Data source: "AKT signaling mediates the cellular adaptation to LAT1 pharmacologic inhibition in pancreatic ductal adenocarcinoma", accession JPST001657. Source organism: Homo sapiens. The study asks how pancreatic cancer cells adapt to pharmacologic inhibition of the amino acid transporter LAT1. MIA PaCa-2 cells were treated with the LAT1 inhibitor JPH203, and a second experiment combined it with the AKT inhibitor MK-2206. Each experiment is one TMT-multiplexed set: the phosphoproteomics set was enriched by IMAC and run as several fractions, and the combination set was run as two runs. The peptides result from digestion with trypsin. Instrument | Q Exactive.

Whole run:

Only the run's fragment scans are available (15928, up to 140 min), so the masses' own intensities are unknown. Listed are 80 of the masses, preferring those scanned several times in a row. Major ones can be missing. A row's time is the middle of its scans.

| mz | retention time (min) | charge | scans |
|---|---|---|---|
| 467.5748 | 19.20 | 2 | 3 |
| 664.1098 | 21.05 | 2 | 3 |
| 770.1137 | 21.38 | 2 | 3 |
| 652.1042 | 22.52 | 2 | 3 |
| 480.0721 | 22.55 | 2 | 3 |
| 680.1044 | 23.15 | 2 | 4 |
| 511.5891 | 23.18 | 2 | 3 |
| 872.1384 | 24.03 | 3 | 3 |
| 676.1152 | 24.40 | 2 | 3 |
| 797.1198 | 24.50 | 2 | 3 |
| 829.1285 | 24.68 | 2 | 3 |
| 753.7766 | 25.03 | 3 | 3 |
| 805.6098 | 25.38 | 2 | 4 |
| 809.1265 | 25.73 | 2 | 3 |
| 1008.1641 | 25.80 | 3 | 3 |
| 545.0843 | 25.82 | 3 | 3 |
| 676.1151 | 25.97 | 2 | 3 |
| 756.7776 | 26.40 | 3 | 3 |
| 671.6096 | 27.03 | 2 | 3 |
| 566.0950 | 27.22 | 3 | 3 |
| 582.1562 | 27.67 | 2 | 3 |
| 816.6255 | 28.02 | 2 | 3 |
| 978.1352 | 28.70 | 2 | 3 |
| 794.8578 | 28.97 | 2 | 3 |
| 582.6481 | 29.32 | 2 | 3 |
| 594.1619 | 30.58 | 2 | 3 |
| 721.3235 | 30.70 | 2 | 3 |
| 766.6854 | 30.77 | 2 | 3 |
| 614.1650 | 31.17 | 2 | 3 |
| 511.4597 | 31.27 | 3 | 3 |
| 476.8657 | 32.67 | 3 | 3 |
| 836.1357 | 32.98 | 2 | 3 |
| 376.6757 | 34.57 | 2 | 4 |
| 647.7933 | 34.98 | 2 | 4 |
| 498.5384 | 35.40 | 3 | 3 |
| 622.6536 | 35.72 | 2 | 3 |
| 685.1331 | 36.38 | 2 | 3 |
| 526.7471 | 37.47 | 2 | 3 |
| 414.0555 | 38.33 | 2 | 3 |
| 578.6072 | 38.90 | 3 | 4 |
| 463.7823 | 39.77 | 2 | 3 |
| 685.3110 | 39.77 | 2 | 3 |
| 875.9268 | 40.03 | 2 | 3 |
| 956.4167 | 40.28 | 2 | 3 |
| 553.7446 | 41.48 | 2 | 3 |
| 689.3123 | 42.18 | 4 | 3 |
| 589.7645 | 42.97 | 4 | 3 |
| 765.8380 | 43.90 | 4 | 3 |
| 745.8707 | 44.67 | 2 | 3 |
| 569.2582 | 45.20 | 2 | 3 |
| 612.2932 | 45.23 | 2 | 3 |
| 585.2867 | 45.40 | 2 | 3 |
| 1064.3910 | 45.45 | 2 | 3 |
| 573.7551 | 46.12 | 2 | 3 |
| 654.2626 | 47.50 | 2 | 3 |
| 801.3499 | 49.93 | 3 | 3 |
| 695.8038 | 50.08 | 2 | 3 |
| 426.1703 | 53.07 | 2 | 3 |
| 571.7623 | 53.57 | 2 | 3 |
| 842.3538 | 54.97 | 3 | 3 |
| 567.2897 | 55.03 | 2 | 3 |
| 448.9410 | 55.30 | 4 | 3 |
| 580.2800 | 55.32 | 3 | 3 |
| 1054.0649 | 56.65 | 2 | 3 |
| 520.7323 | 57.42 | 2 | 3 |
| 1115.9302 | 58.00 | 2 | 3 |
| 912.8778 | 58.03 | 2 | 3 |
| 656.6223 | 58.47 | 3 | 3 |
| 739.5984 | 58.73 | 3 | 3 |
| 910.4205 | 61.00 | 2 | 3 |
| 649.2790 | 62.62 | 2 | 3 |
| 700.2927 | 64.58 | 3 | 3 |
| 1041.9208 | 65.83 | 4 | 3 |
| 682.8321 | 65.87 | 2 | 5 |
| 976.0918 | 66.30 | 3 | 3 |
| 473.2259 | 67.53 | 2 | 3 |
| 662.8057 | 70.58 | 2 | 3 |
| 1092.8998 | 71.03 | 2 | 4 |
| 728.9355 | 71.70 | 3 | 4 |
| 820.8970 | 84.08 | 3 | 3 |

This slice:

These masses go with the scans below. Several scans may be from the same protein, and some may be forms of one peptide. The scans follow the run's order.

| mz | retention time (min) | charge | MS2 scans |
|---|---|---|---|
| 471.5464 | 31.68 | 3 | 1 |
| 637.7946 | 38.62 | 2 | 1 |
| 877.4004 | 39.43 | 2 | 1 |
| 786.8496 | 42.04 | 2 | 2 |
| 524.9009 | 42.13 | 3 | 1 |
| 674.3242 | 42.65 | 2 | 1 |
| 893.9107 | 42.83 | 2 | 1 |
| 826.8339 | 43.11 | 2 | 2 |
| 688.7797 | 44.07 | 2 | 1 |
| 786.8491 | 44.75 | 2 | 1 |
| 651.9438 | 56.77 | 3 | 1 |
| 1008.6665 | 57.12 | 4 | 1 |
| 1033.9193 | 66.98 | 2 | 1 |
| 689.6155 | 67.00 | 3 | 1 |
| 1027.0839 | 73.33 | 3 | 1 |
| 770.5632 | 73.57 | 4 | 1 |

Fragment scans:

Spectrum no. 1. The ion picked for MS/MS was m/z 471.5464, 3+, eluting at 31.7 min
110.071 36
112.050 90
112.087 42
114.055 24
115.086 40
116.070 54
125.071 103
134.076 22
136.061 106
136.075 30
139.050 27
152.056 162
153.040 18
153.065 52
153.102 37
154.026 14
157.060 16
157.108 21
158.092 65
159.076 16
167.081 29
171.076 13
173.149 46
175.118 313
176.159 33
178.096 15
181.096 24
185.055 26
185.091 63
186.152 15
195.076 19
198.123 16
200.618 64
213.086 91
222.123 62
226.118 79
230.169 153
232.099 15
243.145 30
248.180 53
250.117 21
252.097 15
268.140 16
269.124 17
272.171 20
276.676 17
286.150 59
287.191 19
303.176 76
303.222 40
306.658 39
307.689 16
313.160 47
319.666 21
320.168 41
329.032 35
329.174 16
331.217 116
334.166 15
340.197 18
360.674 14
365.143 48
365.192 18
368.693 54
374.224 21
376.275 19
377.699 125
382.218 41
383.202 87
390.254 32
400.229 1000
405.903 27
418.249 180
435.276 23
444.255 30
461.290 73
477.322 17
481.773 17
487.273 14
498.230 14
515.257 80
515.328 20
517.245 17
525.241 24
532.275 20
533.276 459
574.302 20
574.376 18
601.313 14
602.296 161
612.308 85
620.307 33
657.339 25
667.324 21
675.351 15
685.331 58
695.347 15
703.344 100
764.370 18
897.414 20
Likeliest peptide: (+229.16)-TSDST(+79.97)PDPQR 0.95
Source protein: Nuclear pore complex protein Nup98-Nup96 (NUP98, P52948)
Interpreted peaks: y1 +R at 175.118, y2 +Q at 303.176, y3 +P at 400.229, y3^2 at 200.618, y4 +D at 515.257, y5 +P at 612.308, y5^2 at 306.658, b1 +(+229.16)-T at 331.217, b2 +S at 418.249, b3 +D at 533.276, b4 +S at 620.307, y1-H2O at 157.108, y1-NH3 at 158.092, y2-NH3 at 286.150, y3-H2O at 382.218, y3-NH3 at 383.202, y4-NH3 at 498.230, y6-H3PO4 at 695.347, b4-H2O at 602.296, b5-H3PO4 at 703.344, a1 at 303.222, a2 at 390.254, int(PD-CO) at 185.091, int(PQ-CO) at 198.123, int(PD) at 213.086, int(PQ) at 226.118, immonium R-NH3 at 112.087, cleaved tag at 230.169

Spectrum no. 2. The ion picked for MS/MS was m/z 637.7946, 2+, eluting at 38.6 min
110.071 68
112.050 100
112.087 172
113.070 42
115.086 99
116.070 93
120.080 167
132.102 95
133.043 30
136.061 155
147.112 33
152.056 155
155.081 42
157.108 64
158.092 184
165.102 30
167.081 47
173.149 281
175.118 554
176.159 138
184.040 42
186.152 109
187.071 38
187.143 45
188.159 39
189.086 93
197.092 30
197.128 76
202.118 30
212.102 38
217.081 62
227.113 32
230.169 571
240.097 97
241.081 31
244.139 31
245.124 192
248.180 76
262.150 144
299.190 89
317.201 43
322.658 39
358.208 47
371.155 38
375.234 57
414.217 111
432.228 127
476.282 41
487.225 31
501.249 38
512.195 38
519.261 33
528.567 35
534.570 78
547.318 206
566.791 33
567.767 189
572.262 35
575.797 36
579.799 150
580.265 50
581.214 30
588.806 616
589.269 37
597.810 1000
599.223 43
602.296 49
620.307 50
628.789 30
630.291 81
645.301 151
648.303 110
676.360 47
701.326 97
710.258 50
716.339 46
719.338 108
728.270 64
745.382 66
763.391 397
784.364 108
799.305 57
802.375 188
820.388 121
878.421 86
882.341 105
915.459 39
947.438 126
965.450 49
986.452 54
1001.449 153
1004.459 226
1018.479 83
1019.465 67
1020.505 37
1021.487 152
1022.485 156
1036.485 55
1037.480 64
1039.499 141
Likeliest peptide: (+229.16)-S(+79.97)DSEATISR 0.95
Source protein: Centrosomal protein of 170 kDa (CEP170, Q5SW79)
Interpreted peaks: y1 +R at 175.118, y2 +S at 262.150, y3 +I at 375.234, y4 +T at 476.282, y5 +A at 547.318, y6 +E at 676.360, y7 +S at 763.391, y8 +D at 878.421, b2 +(+229.16)-S(+79.97)D at 512.195, b3 +S at 599.223, b4 +E at 728.270, b5 +A at 799.305, y1-H2O at 157.108, y1-NH3 at 158.092, y2-H2O at 244.139, y2-NH3 at 245.124, y3-NH3 at 358.208, y7-H2O at 745.382, b2-H3PO4 at 414.217, b3-H3PO4 at 501.249, b3-H2O at 581.214, b4-H3PO4 at 630.291, b4-H2O at 710.258, b5-H3PO4 at 701.326, b6-H3PO4 at 802.375, b6-H2O at 882.341, b7-H3PO4 at 915.459, p-H3PO4^2 at 588.806, p-H2O^2 at 628.789, immonium R-NH3 at 112.087, cleaved tag at 230.169

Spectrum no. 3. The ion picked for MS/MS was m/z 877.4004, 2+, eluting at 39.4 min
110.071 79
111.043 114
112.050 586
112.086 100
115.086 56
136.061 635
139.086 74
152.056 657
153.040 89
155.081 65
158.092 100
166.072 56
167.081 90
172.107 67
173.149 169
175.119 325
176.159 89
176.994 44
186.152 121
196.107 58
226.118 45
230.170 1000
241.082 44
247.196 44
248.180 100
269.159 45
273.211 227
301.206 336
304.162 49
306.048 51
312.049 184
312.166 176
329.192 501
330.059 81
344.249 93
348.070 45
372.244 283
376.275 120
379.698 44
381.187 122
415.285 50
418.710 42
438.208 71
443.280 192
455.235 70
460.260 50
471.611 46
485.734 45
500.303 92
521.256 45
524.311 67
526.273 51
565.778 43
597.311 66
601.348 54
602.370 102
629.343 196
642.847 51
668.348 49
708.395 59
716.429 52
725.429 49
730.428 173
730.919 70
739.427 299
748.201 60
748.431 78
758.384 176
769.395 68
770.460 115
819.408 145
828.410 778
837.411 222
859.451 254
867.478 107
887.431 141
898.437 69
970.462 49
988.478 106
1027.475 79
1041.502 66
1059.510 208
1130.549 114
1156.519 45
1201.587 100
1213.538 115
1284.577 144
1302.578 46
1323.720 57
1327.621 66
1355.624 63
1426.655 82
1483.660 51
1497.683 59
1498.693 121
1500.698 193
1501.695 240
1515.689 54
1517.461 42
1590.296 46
Likeliest peptide: (+229.16)-AAAGEEETAAAGS(+79.97)PGR 0.99
Source protein: CREB/ATF bZIP transcription factor (CREBZF, Q9NS37)
Interpreted peaks: y1 +R at 175.119, y3 +PG at 329.192, b1 +(+229.16)-A at 301.206, b2 +A at 372.244, b3 +A at 443.280, b4 +G at 500.303, b5 +E at 629.343, b6 +E at 758.384, b7 +E at 887.431, b8 +T at 988.478, b9 +A at 1059.510, b10 +A at 1130.549, b11 +A at 1201.587, y1-NH3 at 158.092, y3-NH3 at 312.166, y5-H3PO4 at 455.235, y6-H3PO4 at 526.273, y7-H3PO4 at 597.311, y8-H3PO4 at 668.348, y9-H3PO4 at 769.395, y10-H3PO4 at 898.437, y11-H3PO4 at 1027.475, y12-H3PO4 at 1156.519, y13-H3PO4 at 1213.538, y14-H3PO4 at 1284.577, y15-H3PO4 at 1355.624, b8-H2O at 970.462, b9-H2O at 1041.502, b13-H3PO4 at 1327.621, a1 at 273.211, a2 at 344.249, a3 at 415.285, a5 at 601.348, p-H3PO4^2 at 828.410, immonium R-NH3 at 112.086, cleaved tag at 230.170

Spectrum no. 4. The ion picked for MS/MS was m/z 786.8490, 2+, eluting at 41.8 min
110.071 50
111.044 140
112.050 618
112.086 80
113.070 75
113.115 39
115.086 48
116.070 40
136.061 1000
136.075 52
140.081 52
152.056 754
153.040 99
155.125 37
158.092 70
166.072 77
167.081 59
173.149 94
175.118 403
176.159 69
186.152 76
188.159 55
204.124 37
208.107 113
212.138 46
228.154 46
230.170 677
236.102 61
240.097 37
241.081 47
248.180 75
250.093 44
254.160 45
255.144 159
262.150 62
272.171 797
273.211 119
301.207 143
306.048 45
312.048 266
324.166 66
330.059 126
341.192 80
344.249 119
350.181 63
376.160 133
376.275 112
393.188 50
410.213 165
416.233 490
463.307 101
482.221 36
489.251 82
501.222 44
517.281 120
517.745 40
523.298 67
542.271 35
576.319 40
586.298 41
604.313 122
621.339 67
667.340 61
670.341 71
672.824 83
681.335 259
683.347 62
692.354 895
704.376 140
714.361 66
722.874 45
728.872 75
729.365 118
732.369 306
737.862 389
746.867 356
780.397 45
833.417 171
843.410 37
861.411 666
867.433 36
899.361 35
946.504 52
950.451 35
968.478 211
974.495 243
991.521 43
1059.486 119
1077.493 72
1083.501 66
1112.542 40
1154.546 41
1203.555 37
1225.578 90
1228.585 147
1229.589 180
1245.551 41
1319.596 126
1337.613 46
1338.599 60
Likeliest peptide: (+229.16)-ADTSQEIC(+57.02)S(+79.97)PR 0.99
Source protein: Nuclear pore complex protein Nup98-Nup96 (NUP98, P52948)
Interpreted peaks: y1 +R at 175.118, y2 +P at 272.171, b1 +(+229.16)-A at 301.207, b2 +D at 416.233, b3 +T at 517.281, b4 +S at 604.313, b5 +Q at 732.369, b6 +E at 861.411, b7 +I at 974.495, y1-NH3 at 158.092, y2-H2O at 254.160, y2-NH3 at 255.144, y3-H3PO4 at 341.192, y4-H3PO4 at 501.222, y9-H3PO4 at 1059.486, b4-H2O at 586.298, b5-H2O at 714.361, b9-H3PO4 at 1203.555, a1 at 273.211, a4 at 576.319, a5 at 704.376, a6 at 833.417, a7 at 946.504, p-H3PO4^2 at 737.862, immonium R-NH3 at 112.086, cleaved tag at 230.170

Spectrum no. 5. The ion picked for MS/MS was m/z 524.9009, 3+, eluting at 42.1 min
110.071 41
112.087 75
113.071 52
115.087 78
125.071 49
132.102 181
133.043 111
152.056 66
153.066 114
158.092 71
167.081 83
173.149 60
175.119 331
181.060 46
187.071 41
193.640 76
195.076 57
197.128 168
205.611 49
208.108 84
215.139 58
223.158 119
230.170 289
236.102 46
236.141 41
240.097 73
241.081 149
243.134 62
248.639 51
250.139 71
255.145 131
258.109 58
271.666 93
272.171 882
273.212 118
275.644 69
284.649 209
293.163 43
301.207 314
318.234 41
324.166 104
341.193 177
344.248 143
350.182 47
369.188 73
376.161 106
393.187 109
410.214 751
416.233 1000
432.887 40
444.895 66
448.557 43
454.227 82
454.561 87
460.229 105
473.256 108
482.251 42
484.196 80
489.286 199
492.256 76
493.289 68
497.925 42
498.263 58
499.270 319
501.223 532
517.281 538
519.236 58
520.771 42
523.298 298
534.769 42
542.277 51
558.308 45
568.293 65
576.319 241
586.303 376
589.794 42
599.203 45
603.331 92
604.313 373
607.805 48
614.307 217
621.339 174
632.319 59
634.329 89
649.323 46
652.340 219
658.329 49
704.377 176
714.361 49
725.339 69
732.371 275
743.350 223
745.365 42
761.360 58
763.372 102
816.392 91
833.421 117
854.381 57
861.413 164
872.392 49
Same neutral mass as scan 4, at another charge and at about the same time. The peaks in common include that scan's b1, b2, b3, b4, b5, b6, y1 and y2.
Likeliest peptide: (+229.16)-ADTSQEIC(+57.02)S(+79.97)PR 0.99
Source protein: Nuclear pore complex protein Nup98-Nup96 (NUP98, P52948)
Interpreted peaks: y1 +R at 175.119, y2 +P at 272.171, y4 +C(+57.02)S(+79.97) at 599.203, b1 +(+229.16)-A at 301.207, b2 +D at 416.233, b3 +T at 517.281, b4 +S at 604.313, b5 +Q at 732.371, b6 +E at 861.413, y1-NH3 at 158.092, y2-NH3 at 255.145, y3-H3PO4 at 341.193, y4-H3PO4 at 501.223, y5-H3PO4 at 614.307, y6-H3PO4 at 743.350, b3-H2O at 499.270, b4-H2O at 586.303, b5-H2O at 714.361, a1 at 273.212, a3 at 489.286, a4 at 576.319, a5 at 704.377, a6 at 833.421, int(EI-CO) at 215.139, int(QE-H2O) at 240.097, int(EI) at 243.134, int(QE) at 258.109, immonium R-NH3 at 112.087, immonium C(cam) at 133.043, cleaved tag at 230.170

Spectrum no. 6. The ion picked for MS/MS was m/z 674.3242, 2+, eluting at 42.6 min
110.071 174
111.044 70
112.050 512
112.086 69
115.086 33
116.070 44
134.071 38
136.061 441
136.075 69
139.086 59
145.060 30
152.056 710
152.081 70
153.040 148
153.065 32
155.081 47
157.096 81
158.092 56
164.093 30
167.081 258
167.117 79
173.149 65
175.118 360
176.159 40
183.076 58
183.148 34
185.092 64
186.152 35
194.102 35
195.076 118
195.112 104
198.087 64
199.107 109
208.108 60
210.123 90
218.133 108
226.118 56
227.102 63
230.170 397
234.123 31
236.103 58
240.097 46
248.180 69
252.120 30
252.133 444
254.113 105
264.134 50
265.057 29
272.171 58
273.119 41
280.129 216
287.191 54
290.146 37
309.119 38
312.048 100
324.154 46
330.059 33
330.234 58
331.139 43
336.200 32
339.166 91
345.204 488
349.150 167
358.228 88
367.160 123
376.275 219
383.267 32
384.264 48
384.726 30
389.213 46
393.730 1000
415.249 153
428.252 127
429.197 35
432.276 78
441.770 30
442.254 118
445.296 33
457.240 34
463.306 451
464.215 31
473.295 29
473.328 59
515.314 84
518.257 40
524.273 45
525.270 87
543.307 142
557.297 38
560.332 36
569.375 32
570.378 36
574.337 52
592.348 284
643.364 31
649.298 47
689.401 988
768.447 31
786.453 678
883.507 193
Likeliest peptide: (+42.01)-AS(+79.97)PSPPPESK(+229.16) 0.75 / (+42.01)-ASPS(+79.97)PPPESK(+229.16) 0.25
These differ only in where the modification sits.
Source protein: Zinc finger protein 189 (ZNF189, O75820)
Interpreted peaks, assuming the first: y1 +K(+229.16) at 376.275, y2 +S at 463.306, y3 +E at 592.348, y4 +P at 689.401, y5 +P at 786.453, y5^2 at 393.730, y6 +P at 883.507, y6^2 at 442.254, y2-H2O at 445.296, y3-H2O at 574.337, y5-H2O at 768.447, y5-H2O^2 at 384.726, b2-H3PO4 at 183.076, b3-H3PO4 at 280.129, b4-H3PO4 at 367.160, b5-H3PO4 at 464.215, int(PPE) at 324.154, cleaved tag at 230.170

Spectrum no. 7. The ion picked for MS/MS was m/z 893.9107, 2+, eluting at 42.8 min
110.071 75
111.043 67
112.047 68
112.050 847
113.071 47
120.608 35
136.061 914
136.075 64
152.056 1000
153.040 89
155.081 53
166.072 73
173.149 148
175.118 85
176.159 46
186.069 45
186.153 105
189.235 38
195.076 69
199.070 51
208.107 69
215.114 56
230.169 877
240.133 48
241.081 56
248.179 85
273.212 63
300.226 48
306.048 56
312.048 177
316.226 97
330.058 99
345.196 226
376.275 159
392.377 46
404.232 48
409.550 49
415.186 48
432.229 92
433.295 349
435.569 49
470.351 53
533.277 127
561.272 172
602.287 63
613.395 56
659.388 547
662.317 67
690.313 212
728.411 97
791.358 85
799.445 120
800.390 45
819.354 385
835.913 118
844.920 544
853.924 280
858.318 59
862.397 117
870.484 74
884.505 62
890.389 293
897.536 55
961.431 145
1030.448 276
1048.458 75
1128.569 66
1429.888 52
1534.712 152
Likeliest peptide: (+229.16)-DSEEEAAS(+79.97)PEGK(+229.16) 0.99
Source protein: Fanconi anemia group E protein (FANCE, Q9HB96)
Interpreted peaks: y1 +K(+229.16) at 376.275, y2 +G at 433.295, y4 +PE at 659.388, b1 +(+229.16)-D at 345.196, b2 +S at 432.229, b3 +E at 561.272, b4 +E at 690.313, b5 +E at 819.354, b6 +A at 890.389, b7 +A at 961.431, y5-H3PO4 at 728.411, y6-H3PO4 at 799.445, y7-H3PO4 at 870.484, y9-H3PO4 at 1128.569, b8-H3PO4 at 1030.448, a2 at 404.232, a3 at 533.277, a4 at 662.317, a5 at 791.358, a6 at 862.397, p-H3PO4^2 at 844.920, cleaved tag at 230.169

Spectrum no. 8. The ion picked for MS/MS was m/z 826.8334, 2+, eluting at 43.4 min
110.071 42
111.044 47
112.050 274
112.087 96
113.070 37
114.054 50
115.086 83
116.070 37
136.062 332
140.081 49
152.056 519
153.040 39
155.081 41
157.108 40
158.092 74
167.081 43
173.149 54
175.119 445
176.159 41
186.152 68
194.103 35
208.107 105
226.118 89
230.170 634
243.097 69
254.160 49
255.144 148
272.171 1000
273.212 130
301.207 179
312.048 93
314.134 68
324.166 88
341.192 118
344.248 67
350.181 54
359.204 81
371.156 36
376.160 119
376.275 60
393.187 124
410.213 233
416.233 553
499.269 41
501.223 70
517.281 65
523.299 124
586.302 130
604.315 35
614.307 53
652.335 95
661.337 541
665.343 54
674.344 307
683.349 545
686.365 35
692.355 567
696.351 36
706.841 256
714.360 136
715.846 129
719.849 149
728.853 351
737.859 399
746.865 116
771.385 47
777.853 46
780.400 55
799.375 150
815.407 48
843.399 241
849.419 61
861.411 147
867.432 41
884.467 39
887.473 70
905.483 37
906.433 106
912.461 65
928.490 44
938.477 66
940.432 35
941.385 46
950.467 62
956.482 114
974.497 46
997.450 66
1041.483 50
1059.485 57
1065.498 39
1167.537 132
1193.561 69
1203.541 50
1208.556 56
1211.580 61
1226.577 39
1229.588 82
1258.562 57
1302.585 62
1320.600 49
Against scan 4, this peptide measures about 79.97 Da heavier. Recurring here: scan 4's b1, b2, b3, y1 and y2. Moved by the same mass: scan 4's b6 to 941.385.
Likeliest peptide: (+229.16)-ADTS(+79.97)QEIC(+57.02)S(+79.97)PR 0.98
Source protein: Nuclear pore complex protein Nup98-Nup96 (NUP98, P52948)
Interpreted peaks: y1 +R at 175.119, y2 +P at 272.171, b1 +(+229.16)-A at 301.207, b2 +D at 416.233, b3 +T at 517.281, b6 +S(+79.97)QE at 941.385, y1-H2O at 157.108, y1-NH3 at 158.092, y2-H2O at 254.160, y2-NH3 at 255.144, y3-H3PO4 at 341.192, y4-H3PO4 at 501.223, y5-H3PO4 at 614.307, b3-H2O at 499.269, b4-H3PO4 at 586.302, b5-H3PO4 at 714.360, b6-H3PO4 at 843.399, b7-H3PO4 at 956.482, a1 at 273.212, immonium R-NH3 at 112.087, cleaved tag at 230.170

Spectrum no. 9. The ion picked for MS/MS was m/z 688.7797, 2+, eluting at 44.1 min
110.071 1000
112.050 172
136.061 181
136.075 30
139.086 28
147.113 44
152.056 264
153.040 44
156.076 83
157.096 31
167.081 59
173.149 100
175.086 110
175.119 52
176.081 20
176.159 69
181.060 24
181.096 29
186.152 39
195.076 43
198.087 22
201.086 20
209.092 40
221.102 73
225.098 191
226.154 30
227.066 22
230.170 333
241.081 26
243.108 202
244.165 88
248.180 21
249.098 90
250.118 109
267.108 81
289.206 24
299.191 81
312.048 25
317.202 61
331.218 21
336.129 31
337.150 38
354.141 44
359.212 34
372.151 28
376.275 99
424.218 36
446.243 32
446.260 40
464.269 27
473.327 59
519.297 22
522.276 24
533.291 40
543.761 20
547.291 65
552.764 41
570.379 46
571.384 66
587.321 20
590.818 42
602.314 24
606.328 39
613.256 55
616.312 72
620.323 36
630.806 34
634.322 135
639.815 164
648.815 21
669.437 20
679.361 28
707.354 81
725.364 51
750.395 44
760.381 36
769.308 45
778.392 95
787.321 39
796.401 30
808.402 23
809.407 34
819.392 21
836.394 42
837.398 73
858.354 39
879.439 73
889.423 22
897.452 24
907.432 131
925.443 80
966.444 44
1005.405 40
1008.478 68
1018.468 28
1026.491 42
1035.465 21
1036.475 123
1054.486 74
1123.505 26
Likeliest peptide: (+229.16)-SFS(+79.97)SSAEEHS 0.80 / (+229.16)-SFSS(+79.97)SAEEHS 0.10
These differ only in where the modification sits.
Source protein: Small glutamine-rich tetratricopeptide repeat-containing protein beta (SGTB, Q96EQ0)
Interpreted peaks, assuming the first: y2 +HS at 243.108, y3 +E at 372.151, b1 +(+229.16)-S at 317.202, b2 +F at 464.269, b7 at 1005.405, y2-H2O at 225.098, y3-H2O at 354.141, b2-H2O at 446.260, b3-H3PO4 at 533.291, b3-H2O at 613.256, b4-H3PO4 at 620.323, b5-H3PO4 at 707.354, b5-H2O at 787.321, b6-H3PO4 at 778.392, b6-H2O at 858.354, b7-H3PO4 at 907.432, b8-H3PO4 at 1036.475, a1 at 289.206, immonium H at 110.071, cleaved tag at 230.170

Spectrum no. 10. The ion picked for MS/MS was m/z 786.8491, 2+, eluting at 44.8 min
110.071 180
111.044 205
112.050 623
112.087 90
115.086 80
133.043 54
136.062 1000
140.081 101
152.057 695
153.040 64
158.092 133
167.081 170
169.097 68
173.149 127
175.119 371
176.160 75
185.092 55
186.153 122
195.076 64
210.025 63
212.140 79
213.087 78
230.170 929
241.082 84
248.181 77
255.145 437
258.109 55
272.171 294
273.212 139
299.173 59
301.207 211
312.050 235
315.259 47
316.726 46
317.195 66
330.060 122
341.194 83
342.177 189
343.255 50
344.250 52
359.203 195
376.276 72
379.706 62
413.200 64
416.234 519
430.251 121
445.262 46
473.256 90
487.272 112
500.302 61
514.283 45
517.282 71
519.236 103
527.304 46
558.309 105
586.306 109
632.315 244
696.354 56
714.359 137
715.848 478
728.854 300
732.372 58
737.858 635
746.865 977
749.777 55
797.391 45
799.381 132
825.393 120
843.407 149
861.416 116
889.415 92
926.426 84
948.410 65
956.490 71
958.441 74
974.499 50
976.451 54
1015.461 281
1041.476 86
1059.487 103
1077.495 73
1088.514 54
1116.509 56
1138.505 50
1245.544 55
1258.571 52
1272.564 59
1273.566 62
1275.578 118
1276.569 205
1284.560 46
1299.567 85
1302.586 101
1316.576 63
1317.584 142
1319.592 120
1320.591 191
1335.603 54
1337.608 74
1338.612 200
Same precursor as scan 4, but 3 min later. A modification may sit on another residue here, which would move the fragments between the two sites. The peaks in common include scan 4's b1, b2, b3, y1 and y2.
Likeliest peptide: (+229.16)-ADTS(+79.97)QEIC(+57.02)SPR 0.95
Source protein: Nuclear pore complex protein Nup98-Nup96 (NUP98, P52948)
Interpreted peaks: y1 +R at 175.119, y2 +P at 272.171, y3 +S at 359.203, y4 +C(+57.02) at 519.236, y5 +I at 632.315, y7 +QE at 889.415, b1 +(+229.16)-A at 301.207, b2 +D at 416.234, b3 +T at 517.282, y1-NH3 at 158.092, y2-NH3 at 255.145, y3-H2O at 341.194, y3-NH3 at 342.177, y8-H3PO4 at 958.441, y9-H3PO4 at 1059.487, b4-H3PO4 at 586.306, b5-H3PO4 at 714.359, b6-H3PO4 at 843.407, b7-H3PO4 at 956.490, b8-H3PO4 at 1116.509, a1 at 273.212, p-H3PO4^2 at 737.858, immonium R-NH3 at 112.087, immonium C(cam) at 133.043, cleaved tag at 230.170

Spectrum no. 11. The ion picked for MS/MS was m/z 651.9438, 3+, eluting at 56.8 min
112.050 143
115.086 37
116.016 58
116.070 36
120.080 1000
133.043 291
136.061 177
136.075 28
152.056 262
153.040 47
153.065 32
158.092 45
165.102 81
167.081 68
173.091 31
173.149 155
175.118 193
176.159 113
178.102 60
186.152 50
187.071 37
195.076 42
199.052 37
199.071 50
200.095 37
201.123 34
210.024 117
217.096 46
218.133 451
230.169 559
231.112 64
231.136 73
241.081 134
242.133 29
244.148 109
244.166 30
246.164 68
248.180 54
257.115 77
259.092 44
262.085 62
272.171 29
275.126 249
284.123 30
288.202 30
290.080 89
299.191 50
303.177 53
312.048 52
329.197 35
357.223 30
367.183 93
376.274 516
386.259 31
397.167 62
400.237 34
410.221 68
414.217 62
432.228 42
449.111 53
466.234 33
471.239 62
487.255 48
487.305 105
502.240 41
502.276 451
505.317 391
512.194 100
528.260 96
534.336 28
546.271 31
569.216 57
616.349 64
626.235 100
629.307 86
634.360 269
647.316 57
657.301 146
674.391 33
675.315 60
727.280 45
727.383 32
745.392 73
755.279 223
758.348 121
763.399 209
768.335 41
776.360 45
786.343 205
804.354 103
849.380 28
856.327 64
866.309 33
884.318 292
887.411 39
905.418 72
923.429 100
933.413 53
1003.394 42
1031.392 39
Likeliest peptide: (+229.16)-S(+79.97)DGGEEFC(+57.02)EEEK(+229.16) 0.99
Source protein: Serum response factor-binding protein 1 (SRFBP1, Q8NEF9)
Interpreted peaks: y1 +K(+229.16) at 376.274, y2 +E at 505.317, y3 +E at 634.360, y4 +E at 763.399, y5 +C(+57.02) at 923.429, b1 +(+229.16)-S(+79.97) at 397.167, b2 +D at 512.194, b3 +G at 569.216, b4 +G at 626.235, b5 +E at 755.279, b6 +E at 884.318, b7 +F at 1031.392, y2-H2O at 487.305, y3-H2O at 616.349, y4-H2O at 745.392, y5-H2O at 905.418, b2-H3PO4 at 414.217, b3-H3PO4 at 471.239, b4-H3PO4 at 528.260, b5-H3PO4 at 657.301, b6-H3PO4 at 786.343, b6-H2O at 866.309, b7-H3PO4 at 933.413, a5 at 727.280, a6 at 856.327, a7 at 1003.394, int(GE) at 187.071, int(EE-H2O) at 241.081, int(EE) at 259.092, int(C(+57.02)E-CO) at 262.085, int(C(+57.02)E) at 290.080, immonium F at 120.080, immonium C(cam) at 133.043, cleaved tag at 230.169

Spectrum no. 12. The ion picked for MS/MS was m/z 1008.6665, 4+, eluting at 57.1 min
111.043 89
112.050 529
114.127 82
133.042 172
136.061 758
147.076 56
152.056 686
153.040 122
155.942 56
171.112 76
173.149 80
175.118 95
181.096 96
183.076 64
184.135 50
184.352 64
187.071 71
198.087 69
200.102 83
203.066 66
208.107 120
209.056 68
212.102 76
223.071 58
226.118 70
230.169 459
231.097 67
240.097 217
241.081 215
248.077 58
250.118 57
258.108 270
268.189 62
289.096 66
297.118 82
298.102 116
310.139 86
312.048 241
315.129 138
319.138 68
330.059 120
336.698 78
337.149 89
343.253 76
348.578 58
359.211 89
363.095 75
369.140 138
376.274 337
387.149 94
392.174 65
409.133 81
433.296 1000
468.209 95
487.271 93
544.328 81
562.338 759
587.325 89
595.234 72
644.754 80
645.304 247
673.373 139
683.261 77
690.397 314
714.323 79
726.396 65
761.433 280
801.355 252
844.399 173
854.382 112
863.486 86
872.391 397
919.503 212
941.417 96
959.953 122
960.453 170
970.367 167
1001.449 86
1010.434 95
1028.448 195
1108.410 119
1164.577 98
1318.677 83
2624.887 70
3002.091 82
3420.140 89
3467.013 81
Likeliest peptide: (+229.16)-EGGGDS(+79.97)SASS(+79.97)PTEEEQEQGEIGAC(+57.02)SDEGTAQEGK(+229.16) 0.50 / (+229.16)-EGGGDSS(+79.97)ASS(+79.97)PTEEEQEQGEIGAC(+57.02)SDEGTAQEGK(+229.16) 0.20 / (+229.16)-EGGGDS(+79.97)SAS(+79.97)SPTEEEQEQGEIGAC(+57.02)SDEGTAQEGK(+229.16) 0.05 / another sequence or form 0.25
These differ only in where the modification sits.
Source protein: MARCKS-related protein (MARCKSL1, P49006), if the peptide is right
Interpreted peaks, assuming the first: y1 +K(+229.16) at 376.274, y2 +G at 433.296, y3 +E at 562.338, y4 +Q at 690.397, y5 +A at 761.433, y7 +GT at 919.503, b1 +(+229.16)-E at 359.211, b5 at 645.304, b8 +S(+79.97)SA at 970.367, y3-H2O at 544.328, y4-NH3 at 673.373, y4-H2O^2 at 336.698, b6-H3PO4 at 714.323, b7-H3PO4 at 801.355, b8-H3PO4 at 872.391, int(GAC(+57.02)) at 289.096, int(EQG-H2O) at 297.118, int(EQG) at 315.129, int(C(+57.02)SD) at 363.095, int(EEQ-H2O) at 369.140, int(EEQ) at 387.149, immonium C(cam) at 133.042, cleaved tag at 230.169

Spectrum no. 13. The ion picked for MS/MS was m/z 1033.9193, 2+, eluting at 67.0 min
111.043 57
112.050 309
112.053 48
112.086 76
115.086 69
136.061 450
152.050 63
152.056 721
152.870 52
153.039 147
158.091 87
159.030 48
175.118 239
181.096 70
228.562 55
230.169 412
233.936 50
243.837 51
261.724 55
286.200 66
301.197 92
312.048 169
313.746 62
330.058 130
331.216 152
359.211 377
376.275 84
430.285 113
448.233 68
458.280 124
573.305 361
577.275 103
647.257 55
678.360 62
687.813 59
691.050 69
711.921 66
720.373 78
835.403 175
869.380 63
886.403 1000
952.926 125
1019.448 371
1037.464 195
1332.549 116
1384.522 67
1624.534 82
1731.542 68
Likeliest peptide: (+229.16)-EVDFDS(+79.97)DPM(+15.99)EEC(+57.02)LR 0.99
Source protein: RNA exonuclease 1 homolog (REXO1, Q8N1G1)
Interpreted peaks: y1 +R at 175.118, y3 +C(+57.02)L at 448.233, y4 +E at 577.275, b1 +(+229.16)-E at 359.211, b2 +V at 458.280, b3 +D at 573.305, b4 +F at 720.373, b5 +D at 835.403, y1-NH3 at 158.091, y7-CH4SO at 886.403, b7-H3PO4 at 1019.448, a1 at 331.216, a2 at 430.285, immonium R-NH3 at 112.086, cleaved tag at 230.169

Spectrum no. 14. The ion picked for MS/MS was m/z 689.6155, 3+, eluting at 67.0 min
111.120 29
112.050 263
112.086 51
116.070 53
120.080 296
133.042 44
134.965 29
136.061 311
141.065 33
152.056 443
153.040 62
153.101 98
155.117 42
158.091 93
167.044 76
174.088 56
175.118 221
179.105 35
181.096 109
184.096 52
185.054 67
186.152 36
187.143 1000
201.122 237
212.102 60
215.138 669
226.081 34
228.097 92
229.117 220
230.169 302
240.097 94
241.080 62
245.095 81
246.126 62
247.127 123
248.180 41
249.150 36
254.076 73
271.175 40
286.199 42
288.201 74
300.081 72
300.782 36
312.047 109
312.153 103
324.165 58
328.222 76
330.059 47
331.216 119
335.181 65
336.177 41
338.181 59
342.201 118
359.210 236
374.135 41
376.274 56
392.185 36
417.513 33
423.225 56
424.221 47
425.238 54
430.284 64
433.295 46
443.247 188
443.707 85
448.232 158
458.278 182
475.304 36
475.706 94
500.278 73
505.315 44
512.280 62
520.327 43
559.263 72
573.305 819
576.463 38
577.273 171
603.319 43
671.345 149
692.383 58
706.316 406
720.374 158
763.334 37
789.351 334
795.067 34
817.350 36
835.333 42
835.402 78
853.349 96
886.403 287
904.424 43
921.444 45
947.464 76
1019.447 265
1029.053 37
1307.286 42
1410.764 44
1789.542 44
The same neutral mass as scan 13, in a different charge state and at about the same time. Recurring here: scan 13's b1, b2, b3, b4, b5, y1, y3 and y4.
Likeliest peptide: (+229.16)-EVDFDS(+79.97)DPM(+15.99)EEC(+57.02)LR 0.99
Source protein: RNA exonuclease 1 homolog (REXO1, Q8N1G1)
Interpreted peaks: y1 +R at 175.118, y2 +L at 288.201, y3 +C(+57.02) at 448.232, y4 +E at 577.273, y5 +E at 706.316, y6 +M(+15.99) at 853.349, y7^2 +P at 475.706, b1 +(+229.16)-E at 359.210, b2 +V at 458.278, b3 +D at 573.305, b4 +F at 720.374, b5 +D at 835.402, y1-NH3 at 158.091, y2-NH3 at 271.175, y4-H2O at 559.263, y6-CH4SO at 789.351, y6-H2O at 835.333, y7-CH4SO at 886.403, y7-CH4SO^2 at 443.707, b6-H3PO4 at 904.424, b7-H3PO4 at 1019.447, a1 at 331.216, a2 at 430.284, a4 at 692.383, int(PM(+15.99)E) at 374.135, immonium R-NH3 at 112.086, immonium F at 120.080, immonium C(cam) at 133.042, cleaved tag at 230.169

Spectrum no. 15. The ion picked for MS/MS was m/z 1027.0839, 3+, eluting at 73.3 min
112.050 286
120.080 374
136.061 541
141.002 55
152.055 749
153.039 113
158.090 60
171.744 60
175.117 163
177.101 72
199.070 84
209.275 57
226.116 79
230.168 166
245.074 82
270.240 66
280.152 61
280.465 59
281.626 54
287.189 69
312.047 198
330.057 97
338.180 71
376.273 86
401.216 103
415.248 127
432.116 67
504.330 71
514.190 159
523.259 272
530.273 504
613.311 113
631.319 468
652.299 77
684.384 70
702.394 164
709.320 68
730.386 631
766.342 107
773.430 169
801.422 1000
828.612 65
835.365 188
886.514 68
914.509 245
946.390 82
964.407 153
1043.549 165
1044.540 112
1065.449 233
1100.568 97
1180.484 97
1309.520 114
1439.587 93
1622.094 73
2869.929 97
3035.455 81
Likeliest peptide: (+229.16)-GQDTVAIEGFT(+79.97)DEEDTES(+79.97)GGEGQYR 0.98
Source protein: Glutamine and serine-rich protein 1 (QSER1, Q2KHR3)
Interpreted peaks: y1 +R at 175.117, y2 +Y at 338.180, y4 +GQ at 523.259, y5 +E at 652.299, y6 +G at 709.320, y7 +G at 766.342, b1 +(+229.16)-G at 287.189, b2 +Q at 415.248, b3 +D at 530.273, b4 +T at 631.319, b5 +V at 730.386, b6 +A at 801.422, b7 +I at 914.509, b8 +E at 1043.549, b9 +G at 1100.568, y1-NH3 at 158.090, y8-H3PO4 at 835.365, y9-H3PO4 at 964.407, y10-H3PO4 at 1065.449, y11-H3PO4 at 1180.484, y12-H3PO4 at 1309.520, b4-H2O at 613.311, a5 at 702.394, a6 at 773.430, a7 at 886.514, int(DE) at 245.074, immonium F at 120.080, cleaved tag at 230.168

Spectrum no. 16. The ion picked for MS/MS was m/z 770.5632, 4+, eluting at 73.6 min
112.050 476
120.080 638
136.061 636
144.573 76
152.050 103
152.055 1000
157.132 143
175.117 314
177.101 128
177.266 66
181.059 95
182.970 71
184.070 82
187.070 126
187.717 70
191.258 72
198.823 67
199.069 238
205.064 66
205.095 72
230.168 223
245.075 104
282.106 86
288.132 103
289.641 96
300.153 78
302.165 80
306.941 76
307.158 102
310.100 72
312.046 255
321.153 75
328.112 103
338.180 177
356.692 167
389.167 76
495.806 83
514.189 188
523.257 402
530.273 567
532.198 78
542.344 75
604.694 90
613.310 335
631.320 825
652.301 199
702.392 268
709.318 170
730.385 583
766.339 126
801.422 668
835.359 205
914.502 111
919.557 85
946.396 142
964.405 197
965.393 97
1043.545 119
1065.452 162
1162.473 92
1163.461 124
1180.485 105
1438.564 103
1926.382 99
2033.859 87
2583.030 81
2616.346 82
The same neutral mass as scan 15, at another charge and at about the same time. Recurring here: scan 15's b7, b8, y1, y2, y4, y5, y6 and y7.
Likeliest peptide: (+229.16)-GQDTVAIEGFT(+79.97)DEEDTES(+79.97)GGEGQYR 0.98
Source protein: Glutamine and serine-rich protein 1 (QSER1, Q2KHR3)
Interpreted peaks: y1 +R at 175.117, y2 +Y at 338.180, y4 +GQ at 523.257, y5 +E at 652.301, y6 +G at 709.318, y7 +G at 766.339, b3 +(+229.16)-GQD at 530.273, b4 +T at 631.320, b5 +V at 730.385, b6 +A at 801.422, b7 +I at 914.502, b8 +E at 1043.545, y2-NH3 at 321.153, y8-H3PO4 at 835.359, y9-H3PO4 at 964.405, y10-H3PO4 at 1065.452, y11-H3PO4 at 1180.485, y13-H3PO4 at 1438.564, b4-H2O at 613.310, a5 at 702.392, int(GF-CO) at 177.101, int(EG) at 187.070, int(GF) at 205.095, int(DE) at 245.075, int(IEG) at 300.153, immonium F at 120.080, cleaved tag at 230.168

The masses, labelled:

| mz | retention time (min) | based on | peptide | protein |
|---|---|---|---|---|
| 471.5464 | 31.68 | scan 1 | (+229.16)-TSDST(+79.97)PDPQR | NUP98 |
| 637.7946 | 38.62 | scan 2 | (+229.16)-S(+79.97)DSEATISR | CEP170 |
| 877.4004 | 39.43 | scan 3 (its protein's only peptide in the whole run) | (+229.16)-AAAGEEETAAAGS(+79.97)PGR | CREBZF (rests on one peptide) |
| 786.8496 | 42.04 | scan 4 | (+229.16)-ADTSQEIC(+57.02)S(+79.97)PR | NUP98 |
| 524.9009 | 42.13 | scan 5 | (+229.16)-ADTSQEIC(+57.02)S(+79.97)PR | NUP98 |
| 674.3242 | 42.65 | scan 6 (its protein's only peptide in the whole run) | (+42.01)-AS(+79.97)PSPPPESK(+229.16) (site uncertain) | ZNF189 (rests on one peptide) |
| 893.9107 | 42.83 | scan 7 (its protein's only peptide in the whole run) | (+229.16)-DSEEEAAS(+79.97)PEGK(+229.16) | FANCE (rests on one peptide) |
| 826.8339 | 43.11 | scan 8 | (+229.16)-ADTS(+79.97)QEIC(+57.02)S(+79.97)PR | NUP98 |
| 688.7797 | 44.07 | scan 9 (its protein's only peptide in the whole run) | (+229.16)-SFS(+79.97)SSAEEHS (site uncertain) | SGTB (rests on one peptide) |
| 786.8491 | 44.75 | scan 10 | (+229.16)-ADTS(+79.97)QEIC(+57.02)SPR | NUP98 |
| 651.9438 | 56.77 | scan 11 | (+229.16)-S(+79.97)DGGEEFC(+57.02)EEEK(+229.16) | SRFBP1 |
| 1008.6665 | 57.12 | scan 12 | (+229.16)-EGGGDS(+79.97)SASS(+79.97)PTEEEQEQGEIGAC(+57.02)SDEGTAQEGK(+229.16) (uncertain) | MARCKSL1, if the peptide is right |
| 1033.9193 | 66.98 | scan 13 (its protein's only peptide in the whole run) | (+229.16)-EVDFDS(+79.97)DPM(+15.99)EEC(+57.02)LR | REXO1 (rests on one peptide) |
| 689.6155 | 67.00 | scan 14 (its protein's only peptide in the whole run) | (+229.16)-EVDFDS(+79.97)DPM(+15.99)EEC(+57.02)LR | REXO1 (rests on one peptide) |
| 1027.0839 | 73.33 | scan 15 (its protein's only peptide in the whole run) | (+229.16)-GQDTVAIEGFT(+79.97)DEEDTES(+79.97)GGEGQYR | QSER1 (rests on one peptide) |
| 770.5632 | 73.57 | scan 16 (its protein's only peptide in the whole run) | (+229.16)-GQDTVAIEGFT(+79.97)DEEDTES(+79.97)GGEGQYR | QSER1 (rests on one peptide) |

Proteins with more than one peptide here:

- Scans 1, 4, 5, 8 and 10: 2 peptides of Nuclear pore complex protein Nup98-Nup96 (NUP98, P52948). These scans cover residues 1020-1030 and 1768-1777 of its 1817 residues.